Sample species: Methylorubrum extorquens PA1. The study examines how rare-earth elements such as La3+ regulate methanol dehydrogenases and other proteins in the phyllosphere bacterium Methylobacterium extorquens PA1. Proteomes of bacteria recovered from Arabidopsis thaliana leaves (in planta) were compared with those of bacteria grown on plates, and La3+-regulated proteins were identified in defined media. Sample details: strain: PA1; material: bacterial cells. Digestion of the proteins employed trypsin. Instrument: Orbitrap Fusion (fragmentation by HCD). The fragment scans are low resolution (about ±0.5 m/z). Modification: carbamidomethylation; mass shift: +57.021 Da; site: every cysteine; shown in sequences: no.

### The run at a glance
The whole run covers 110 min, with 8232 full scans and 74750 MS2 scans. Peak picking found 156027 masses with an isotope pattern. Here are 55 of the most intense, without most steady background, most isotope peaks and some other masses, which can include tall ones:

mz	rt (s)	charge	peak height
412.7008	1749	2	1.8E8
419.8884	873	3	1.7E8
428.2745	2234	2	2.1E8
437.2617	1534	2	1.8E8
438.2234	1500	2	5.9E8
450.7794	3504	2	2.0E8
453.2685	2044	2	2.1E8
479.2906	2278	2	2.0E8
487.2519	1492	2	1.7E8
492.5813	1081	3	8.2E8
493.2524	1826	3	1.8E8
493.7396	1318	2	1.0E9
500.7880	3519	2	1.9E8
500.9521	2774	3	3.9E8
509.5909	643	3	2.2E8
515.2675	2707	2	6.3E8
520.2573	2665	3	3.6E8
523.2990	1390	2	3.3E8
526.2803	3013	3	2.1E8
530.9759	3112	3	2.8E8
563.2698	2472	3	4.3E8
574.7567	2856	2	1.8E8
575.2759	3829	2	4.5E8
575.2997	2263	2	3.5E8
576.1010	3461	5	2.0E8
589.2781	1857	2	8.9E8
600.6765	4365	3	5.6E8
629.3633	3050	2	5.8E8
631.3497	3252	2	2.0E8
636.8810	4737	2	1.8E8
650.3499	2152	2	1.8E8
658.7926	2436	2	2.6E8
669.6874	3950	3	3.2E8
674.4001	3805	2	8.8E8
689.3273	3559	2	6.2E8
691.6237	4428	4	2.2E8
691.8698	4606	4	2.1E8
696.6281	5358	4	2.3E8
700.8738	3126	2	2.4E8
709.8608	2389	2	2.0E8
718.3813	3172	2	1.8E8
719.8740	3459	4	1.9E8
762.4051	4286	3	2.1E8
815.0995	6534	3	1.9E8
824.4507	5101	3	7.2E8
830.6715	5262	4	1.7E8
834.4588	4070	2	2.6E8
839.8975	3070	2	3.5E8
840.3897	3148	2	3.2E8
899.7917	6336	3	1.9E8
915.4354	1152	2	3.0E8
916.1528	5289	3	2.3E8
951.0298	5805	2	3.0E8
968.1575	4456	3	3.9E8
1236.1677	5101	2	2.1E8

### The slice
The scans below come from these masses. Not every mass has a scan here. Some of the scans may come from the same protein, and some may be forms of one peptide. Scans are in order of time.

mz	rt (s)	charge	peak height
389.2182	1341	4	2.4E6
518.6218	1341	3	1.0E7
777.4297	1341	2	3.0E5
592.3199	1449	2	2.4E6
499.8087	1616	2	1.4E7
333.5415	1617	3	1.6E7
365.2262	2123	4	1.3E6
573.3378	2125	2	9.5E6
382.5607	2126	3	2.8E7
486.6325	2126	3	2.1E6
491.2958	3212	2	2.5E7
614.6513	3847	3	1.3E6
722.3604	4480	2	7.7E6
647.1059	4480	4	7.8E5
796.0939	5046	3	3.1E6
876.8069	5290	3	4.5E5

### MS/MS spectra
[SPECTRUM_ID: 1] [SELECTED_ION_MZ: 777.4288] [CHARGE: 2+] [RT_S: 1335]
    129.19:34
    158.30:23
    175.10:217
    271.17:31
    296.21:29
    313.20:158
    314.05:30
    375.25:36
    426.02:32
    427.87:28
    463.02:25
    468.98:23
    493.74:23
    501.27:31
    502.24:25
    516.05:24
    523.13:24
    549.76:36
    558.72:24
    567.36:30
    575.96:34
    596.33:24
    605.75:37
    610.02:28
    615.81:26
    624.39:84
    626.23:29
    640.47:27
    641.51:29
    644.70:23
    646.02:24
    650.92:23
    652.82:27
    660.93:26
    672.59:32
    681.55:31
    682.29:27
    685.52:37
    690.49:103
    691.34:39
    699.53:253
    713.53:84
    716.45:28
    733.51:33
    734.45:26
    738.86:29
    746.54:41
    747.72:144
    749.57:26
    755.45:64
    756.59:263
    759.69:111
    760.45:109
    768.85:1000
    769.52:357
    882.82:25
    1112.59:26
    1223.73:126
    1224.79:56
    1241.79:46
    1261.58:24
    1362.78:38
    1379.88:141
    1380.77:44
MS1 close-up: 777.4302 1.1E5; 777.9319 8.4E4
Peptide: RRENLNVPATVER
Conf.: 95%
Competing matches: none in contention
Ion assignments: {"a1": 129.19, "y1": 175.10, "b2-NH3": 296.21, "b2": 313.20, "a5": 641.51, "y6": 672.59, "b12++ or y12-H2O++": 690.49, "y12++": 699.53, "a6": 755.45, "p-H2O++": 768.85, "y10": 1112.59, "y11-H2O": 1223.73, "y11": 1241.79, "b12-NH3": 1362.78, "b12": 1379.88}

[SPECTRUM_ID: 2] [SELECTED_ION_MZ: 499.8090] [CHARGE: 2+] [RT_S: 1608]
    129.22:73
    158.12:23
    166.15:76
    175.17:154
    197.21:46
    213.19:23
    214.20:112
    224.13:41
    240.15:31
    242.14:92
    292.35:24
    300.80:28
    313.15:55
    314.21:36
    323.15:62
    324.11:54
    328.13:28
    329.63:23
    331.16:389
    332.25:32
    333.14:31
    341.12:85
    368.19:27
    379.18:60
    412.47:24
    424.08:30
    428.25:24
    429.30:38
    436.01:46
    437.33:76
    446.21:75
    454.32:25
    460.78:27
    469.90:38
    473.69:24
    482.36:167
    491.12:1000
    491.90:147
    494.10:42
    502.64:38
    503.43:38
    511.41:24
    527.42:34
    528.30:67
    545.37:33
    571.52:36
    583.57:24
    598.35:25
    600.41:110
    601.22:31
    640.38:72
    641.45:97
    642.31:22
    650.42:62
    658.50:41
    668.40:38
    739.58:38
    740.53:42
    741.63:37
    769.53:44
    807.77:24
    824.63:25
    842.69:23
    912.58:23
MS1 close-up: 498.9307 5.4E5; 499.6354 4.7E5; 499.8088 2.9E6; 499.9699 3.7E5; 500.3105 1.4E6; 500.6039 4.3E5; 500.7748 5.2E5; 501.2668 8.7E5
Peptide: QLVLVDRR
Conf.: 99%
Competing matches: none in contention
Ion assignments: {"y1": 175.17, "a2": 214.20, "b2-H2O": 224.13, "b2": 242.14, "b3-H2O": 323.15, "y2": 331.16, "b3": 341.12, "y3-H2O": 428.25, "b4-NH3": 437.33, "y3": 446.21, "b4": 454.32, "p-H2O++": 491.12, "y4-NH3": 528.30, "y4": 545.37, "y5-NH3": 641.45, "y5-NH3 13C": 642.31, "b6-H2O": 650.42, "b6": 668.40}

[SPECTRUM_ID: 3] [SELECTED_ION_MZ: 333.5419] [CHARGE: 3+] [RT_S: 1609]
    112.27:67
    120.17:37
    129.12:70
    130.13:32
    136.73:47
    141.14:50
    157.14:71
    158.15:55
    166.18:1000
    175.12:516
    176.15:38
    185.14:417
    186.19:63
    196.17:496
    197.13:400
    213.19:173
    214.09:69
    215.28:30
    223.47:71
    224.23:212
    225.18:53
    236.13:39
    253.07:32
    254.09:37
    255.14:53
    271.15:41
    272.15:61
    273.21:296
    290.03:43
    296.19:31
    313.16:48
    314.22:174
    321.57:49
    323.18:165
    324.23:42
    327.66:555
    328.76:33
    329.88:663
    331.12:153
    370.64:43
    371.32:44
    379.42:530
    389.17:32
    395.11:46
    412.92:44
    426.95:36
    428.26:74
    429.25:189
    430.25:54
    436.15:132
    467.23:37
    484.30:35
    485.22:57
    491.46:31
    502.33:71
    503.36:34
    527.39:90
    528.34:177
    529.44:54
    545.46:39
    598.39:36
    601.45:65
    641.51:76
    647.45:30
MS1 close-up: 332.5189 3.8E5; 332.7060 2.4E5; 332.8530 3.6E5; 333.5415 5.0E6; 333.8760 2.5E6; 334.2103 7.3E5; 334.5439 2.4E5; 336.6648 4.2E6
Peptide: QLVLVDRR
Conf.: 99%
Competing matches: none in contention
Ion assignments: {"y2++": 166.18, "y1": 175.12, "y4++": 273.21, "y2-NH3": 314.22, "b3-H2O": 323.18, "p-H2O+++": 327.66, "y5++": 329.88, "y6++": 379.42, "y3-NH3": 429.25, "y3-NH3 13C": 430.25, "y7++ or b4-H2O": 436.15, "y4-H2O": 527.39, "y4-NH3": 528.34, "y4-NH3 13C": 529.44, "y4": 545.46}

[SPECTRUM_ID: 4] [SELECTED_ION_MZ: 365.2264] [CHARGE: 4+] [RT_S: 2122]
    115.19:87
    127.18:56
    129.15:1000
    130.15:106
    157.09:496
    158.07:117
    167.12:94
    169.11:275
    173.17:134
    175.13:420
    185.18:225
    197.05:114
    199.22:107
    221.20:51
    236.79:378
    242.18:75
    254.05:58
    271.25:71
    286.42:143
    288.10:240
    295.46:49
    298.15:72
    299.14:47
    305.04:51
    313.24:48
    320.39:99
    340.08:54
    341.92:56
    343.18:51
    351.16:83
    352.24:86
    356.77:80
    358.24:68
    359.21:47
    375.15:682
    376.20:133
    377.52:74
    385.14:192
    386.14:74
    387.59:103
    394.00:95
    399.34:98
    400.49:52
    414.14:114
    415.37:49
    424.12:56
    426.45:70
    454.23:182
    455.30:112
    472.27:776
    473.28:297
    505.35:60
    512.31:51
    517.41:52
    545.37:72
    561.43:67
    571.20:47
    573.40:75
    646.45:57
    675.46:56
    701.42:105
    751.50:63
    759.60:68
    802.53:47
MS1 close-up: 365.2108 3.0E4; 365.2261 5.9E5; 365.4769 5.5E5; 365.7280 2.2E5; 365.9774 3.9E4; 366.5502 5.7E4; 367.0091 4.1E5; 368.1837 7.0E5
Peptide: ALKTFKPVTPSLR
Conf.: 99%
Competing matches: none in contention
Ion assignments: {"b2-H2O": 167.12, "y1": 175.13, "b2": 185.18, "y4++": 236.79, "y2": 288.10, "b3": 313.24, "y3": 375.15, "y3 13C": 376.20, "b7++": 394.00, "b4": 414.14, "y4-H2O": 454.23, "y4": 472.27, "y4 13C": 473.28, "b5": 561.43}

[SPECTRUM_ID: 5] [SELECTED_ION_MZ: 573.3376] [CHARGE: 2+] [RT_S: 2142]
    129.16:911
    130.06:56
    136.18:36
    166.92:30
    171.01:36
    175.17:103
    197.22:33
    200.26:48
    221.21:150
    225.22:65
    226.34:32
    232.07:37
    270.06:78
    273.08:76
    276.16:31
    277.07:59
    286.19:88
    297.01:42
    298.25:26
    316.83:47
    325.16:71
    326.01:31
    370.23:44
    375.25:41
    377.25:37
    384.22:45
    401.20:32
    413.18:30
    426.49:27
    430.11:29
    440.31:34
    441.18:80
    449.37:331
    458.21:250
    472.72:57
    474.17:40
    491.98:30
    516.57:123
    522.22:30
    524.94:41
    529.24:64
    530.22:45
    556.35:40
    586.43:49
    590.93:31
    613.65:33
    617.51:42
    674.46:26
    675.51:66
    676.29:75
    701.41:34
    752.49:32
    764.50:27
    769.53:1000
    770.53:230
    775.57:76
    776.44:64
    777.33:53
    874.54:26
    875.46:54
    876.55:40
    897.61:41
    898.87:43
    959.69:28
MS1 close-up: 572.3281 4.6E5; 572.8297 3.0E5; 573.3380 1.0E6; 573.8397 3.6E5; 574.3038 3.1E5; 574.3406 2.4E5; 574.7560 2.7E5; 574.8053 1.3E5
Peptide: TFKPVTPSLR
Conf.: 99%
Competing matches: none in contention
Ion assignments: {"y1": 175.17, "a2": 221.21, "y3": 375.25, "b3": 377.25, "y8++": 449.37, "b6": 674.46, "y7-NH3": 752.49, "y7": 769.53, "y7 13C": 770.53, "y8": 897.61}

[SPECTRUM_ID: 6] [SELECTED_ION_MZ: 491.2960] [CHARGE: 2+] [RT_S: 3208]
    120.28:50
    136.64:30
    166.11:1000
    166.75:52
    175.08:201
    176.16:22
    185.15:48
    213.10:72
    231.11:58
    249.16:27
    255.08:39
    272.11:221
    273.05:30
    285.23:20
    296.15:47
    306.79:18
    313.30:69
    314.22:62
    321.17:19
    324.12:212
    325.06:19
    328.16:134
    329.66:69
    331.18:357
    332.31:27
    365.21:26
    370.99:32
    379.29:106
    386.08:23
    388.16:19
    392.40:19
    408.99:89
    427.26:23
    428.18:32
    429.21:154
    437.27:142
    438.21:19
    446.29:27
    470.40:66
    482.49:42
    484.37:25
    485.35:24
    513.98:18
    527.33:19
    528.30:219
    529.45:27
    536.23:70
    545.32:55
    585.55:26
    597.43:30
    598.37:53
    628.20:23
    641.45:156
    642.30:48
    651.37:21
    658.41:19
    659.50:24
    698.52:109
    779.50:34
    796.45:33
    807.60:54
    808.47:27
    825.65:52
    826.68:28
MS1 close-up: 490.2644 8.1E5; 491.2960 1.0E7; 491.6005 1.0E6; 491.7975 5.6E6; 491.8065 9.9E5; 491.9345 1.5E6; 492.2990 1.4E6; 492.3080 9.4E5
Against scan 2, the neutral mass is about 17.03 Da lighter. Recurring here: scan 2's y1, y2, y3 and y4. Moved by the same mass: that scan's b3 to 324.12, b4 to 437.27, b6 to 651.37.
Peptide: [Gln->pyro-Glu]-QLVLVDRR
Conf.: 99%
Competing matches: none in contention
Ion assignments: {"y1": 175.08, "a3": 296.15, "b3": 324.12, "y5++": 329.66, "y2": 331.18, "y6++": 379.29, "y3-H2O": 428.18, "y3-NH3": 429.21, "b4": 437.27, "b4 13C": 438.21, "y3": 446.29, "y4-NH3": 528.30, "y4-NH3 13C": 529.45, "b5": 536.23, "y4": 545.32, "b6": 651.37}

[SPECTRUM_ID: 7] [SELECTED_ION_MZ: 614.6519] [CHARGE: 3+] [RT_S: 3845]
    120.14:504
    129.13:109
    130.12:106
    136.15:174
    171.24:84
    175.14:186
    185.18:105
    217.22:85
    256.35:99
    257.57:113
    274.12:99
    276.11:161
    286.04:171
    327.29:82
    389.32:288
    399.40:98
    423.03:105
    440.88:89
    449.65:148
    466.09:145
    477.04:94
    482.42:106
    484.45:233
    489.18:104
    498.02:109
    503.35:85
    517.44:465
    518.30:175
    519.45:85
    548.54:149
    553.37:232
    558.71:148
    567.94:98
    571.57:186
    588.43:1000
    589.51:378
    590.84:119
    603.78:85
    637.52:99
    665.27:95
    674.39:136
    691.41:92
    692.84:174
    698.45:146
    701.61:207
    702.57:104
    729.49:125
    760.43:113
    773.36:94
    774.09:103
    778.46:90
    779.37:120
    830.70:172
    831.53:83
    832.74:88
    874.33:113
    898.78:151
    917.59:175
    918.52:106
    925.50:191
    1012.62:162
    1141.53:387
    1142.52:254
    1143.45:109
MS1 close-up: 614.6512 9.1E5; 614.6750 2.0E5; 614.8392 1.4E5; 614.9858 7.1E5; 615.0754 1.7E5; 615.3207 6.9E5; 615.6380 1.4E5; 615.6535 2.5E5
Peptide: IEREYSFSEIAQLTR
Conf.: 99%
Competing matches: none in contention
Ion assignments: {"F immonium": 120.14, "Y immonium": 136.15, "y1": 175.14, "y2": 276.11, "y3": 389.32, "b3": 399.40, "b8-H2O++": 498.02, "y4": 517.44, "y4 13C": 518.30, "b9++": 571.57, "y5": 588.43, "y5 13C": 589.51, "b5-NH3": 674.39, "b5": 691.41, "y6": 701.61, "y6 13C": 702.57, "b6-H2O": 760.43, "b6": 778.46, "y7": 830.70, "y7 13C": 831.53, "y8": 917.59, "y8 13C": 918.52, "b7": 925.50, "b8": 1012.62, "b9": 1141.53, "b9 13C": 1142.52}

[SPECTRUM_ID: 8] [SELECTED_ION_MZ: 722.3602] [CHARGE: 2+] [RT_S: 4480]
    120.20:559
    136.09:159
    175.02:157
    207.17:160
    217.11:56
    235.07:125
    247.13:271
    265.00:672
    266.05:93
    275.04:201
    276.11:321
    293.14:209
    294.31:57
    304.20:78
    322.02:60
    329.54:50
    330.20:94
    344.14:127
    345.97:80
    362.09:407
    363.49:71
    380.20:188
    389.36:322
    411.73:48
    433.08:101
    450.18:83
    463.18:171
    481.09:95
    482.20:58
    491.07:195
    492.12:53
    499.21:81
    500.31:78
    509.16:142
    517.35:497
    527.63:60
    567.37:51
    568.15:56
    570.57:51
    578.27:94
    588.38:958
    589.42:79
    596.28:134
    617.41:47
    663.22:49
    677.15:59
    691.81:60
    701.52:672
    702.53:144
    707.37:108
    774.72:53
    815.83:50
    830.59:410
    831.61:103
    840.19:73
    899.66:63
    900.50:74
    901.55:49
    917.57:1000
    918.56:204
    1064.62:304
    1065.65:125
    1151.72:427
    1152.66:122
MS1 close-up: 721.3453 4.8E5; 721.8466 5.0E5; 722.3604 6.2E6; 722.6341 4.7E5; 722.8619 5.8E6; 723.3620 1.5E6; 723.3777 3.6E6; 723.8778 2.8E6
Relative to scan 7, the neutral mass is about 398.23 Da lighter. Shared peaks include scan 7's y1, y2, y3, y4, y5, y6, y7 and y8. Shifted by that mass: that scan's b5 to 293.14 (b2 here), b6 to 380.20 (b3 here).
Peptide: EYSFSEIAQLTR
Conf.: 99%
Competing matches: none in contention
Ion assignments: {"F immonium": 120.20, "Y immonium": 136.09, "y1": 175.02, "b2-H2O": 275.04, "y2": 276.11, "b2": 293.14, "b3-H2O": 362.09, "b3": 380.20, "y3": 389.36, "a4": 499.21, "b4-H2O": 509.16, "y4": 517.35, "y10-H2O++": 567.37, "y5": 588.38, "y5 13C": 589.42, "b5-H2O": 596.28, "y6": 701.52, "y6 13C": 702.53, "y7": 830.59, "y7 13C": 831.61, "y8-NH3": 900.50, "y8-NH3 13C": 901.55, "y8": 917.57, "y8 13C": 918.56, "y9": 1064.62, "y9 13C": 1065.65, "y10": 1151.72, "y10 13C": 1152.66}

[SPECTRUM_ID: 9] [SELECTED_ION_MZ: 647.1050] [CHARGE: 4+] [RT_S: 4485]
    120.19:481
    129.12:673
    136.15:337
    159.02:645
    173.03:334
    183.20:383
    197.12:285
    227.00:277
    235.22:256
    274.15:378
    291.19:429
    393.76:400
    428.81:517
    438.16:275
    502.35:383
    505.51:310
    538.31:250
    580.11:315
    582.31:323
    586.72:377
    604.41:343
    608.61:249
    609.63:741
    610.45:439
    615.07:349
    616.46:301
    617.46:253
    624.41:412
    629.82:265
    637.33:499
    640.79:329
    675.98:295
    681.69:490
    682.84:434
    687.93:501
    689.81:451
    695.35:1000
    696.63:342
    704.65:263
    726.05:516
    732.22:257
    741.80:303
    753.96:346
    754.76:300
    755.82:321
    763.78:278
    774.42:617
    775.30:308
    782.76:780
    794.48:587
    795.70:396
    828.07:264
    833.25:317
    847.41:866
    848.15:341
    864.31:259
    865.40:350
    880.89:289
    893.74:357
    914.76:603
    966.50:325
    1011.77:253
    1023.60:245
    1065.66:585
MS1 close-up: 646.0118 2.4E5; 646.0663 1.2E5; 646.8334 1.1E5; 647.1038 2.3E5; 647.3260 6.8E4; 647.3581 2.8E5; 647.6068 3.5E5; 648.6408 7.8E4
Peptide: AKLVLKDGQPIVEDGEVVAWFSGK
Conf.: 99%
Competing matches: none in contention
Ion assignments: {"F immonium": 120.19, "y1-H2O": 129.12, "W immonium": 159.02, "y3": 291.19, "y4": 438.16, "y5": 624.41, "y6": 695.35, "b13++": 696.63, "b14++": 753.96, "b15++": 782.76, "y7": 794.48, "b16++": 847.41, "y16++": 880.89, "y8": 893.74}

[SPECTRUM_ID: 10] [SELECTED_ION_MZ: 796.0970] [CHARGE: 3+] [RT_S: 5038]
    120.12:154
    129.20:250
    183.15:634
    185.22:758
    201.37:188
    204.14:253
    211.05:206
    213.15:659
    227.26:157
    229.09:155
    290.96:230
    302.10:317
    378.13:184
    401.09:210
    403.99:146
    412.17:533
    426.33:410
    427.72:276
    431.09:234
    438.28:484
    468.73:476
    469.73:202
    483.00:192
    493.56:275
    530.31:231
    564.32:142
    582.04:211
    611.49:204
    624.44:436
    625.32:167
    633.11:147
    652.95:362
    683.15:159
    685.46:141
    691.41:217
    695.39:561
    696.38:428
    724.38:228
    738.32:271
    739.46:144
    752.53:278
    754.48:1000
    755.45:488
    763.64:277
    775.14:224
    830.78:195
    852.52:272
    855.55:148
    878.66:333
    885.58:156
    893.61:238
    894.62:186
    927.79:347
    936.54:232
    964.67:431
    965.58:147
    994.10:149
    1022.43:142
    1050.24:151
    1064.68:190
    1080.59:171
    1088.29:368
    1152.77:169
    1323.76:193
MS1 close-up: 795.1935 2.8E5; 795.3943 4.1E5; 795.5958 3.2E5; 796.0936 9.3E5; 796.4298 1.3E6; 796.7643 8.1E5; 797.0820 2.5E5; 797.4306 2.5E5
Compared with scan 9, the neutral mass is about 199.12 Da lighter. Recurring here: scan 9's y4, y5, y6 and y8. Shifted by that mass, divided by the ion's charge: that scan's b15++ to 683.15 (b13++ here).
Peptide: LVLKDGQPIVEDGEVVAWFSGK
Conf.: 99%
Competing matches: none in contention
Ion assignments: {"F immonium": 120.12, "y1-H2O": 129.20, "a2": 185.22, "y2": 204.14, "b2": 213.15, "b8++ or a4": 426.33, "y4": 438.28, "b9++": 483.00, "y5": 624.44, "y5 13C": 625.32, "b13++": 683.15, "y6": 695.39, "b7": 754.48, "b7 13C": 755.45, "y8": 893.61, "b9": 964.67, "b9 13C": 965.58, "y12": 1323.76}

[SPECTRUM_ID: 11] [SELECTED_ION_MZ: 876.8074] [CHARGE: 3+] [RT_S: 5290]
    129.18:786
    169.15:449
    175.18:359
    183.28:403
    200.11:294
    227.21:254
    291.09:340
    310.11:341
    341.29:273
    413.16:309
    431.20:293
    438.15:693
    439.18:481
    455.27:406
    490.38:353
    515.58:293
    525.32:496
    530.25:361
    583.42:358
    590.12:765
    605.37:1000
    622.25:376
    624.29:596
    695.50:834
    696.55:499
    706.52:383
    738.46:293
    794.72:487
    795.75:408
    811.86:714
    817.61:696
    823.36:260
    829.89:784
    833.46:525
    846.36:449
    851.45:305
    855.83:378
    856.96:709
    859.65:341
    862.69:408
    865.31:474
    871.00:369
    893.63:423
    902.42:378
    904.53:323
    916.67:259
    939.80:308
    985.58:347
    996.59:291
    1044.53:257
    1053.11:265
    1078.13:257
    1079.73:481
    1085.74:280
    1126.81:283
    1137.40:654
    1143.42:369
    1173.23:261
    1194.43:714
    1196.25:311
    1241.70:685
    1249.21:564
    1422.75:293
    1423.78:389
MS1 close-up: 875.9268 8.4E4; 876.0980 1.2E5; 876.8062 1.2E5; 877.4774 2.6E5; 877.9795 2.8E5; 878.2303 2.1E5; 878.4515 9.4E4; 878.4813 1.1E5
Compared with scan 9, this peptide measures about 43.01 Da heavier. Recurring here: that scan's y3, y4, y5, y6 and y8.
Peptide: AKLVLK[Carbamyl]DGQPIVEDGEVVAWFSGK
Conf.: 85%
Competing matches: none in contention
Ion assignments: {"y1-H2O": 129.18, "b2": 200.11, "y3": 291.09, "y4": 438.15, "b5": 525.32, "y5": 624.29, "y6": 695.50, "p-H2O+++": 871.00, "y8": 893.63, "b9": 996.59, "y10": 1079.73, "y11": 1194.43, "b23++": 1241.70, "y13": 1422.75}

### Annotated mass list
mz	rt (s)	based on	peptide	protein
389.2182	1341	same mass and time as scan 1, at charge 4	RRENLNVPATVER	rplB
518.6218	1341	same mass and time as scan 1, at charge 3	RRENLNVPATVER	rplB
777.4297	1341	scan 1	RRENLNVPATVER	rplB
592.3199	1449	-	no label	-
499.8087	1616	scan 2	QLVLVDRR	rplB
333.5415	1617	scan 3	QLVLVDRR	rplB
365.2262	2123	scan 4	ALKTFKPVTPSLR	rplB
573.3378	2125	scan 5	TFKPVTPSLR	rplB
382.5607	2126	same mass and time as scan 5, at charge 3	TFKPVTPSLR	rplB
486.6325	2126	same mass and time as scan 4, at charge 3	ALKTFKPVTPSLR	rplB
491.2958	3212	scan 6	[Gln->pyro-Glu]-QLVLVDRR	rplB
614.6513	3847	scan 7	IEREYSFSEIAQLTR	Formylmethanofuran dehydrogenase subunit A (A0ABF7PFH0)
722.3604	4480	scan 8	EYSFSEIAQLTR	Formylmethanofuran dehydrogenase subunit A (A0ABF7PFH0)
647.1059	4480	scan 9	AKLVLKDGQPIVEDGEVVAWFSGK	Formylmethanofuran dehydrogenase subunit A (A0ABF7PFH0)
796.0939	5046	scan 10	LVLKDGQPIVEDGEVVAWFSGK	Formylmethanofuran dehydrogenase subunit A (A0ABF7PFH0)
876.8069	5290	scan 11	AKLVLK[Carbamyl]DGQPIVEDGEVVAWFSGK	Formylmethanofuran dehydrogenase subunit A (A0ABF7PFH0)

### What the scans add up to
- Scans 1, 2, 3, 4, 5 and 6: 4 peptides of Large ribosomal subunit protein uL2 (rplB, A9W4Q4, Methylorubrum extorquens). These scans cover residues 2-22 and 69-81 of its 278 residues.
- Scans 7, 8, 9, 10 and 11: 4 peptides of Formylmethanofuran dehydrogenase subunit A (Mext_1826, A0ABF7PFH0, Methylorubrum extorquens). These scans cover residues 420-434 and 473-496 of its 548 residues.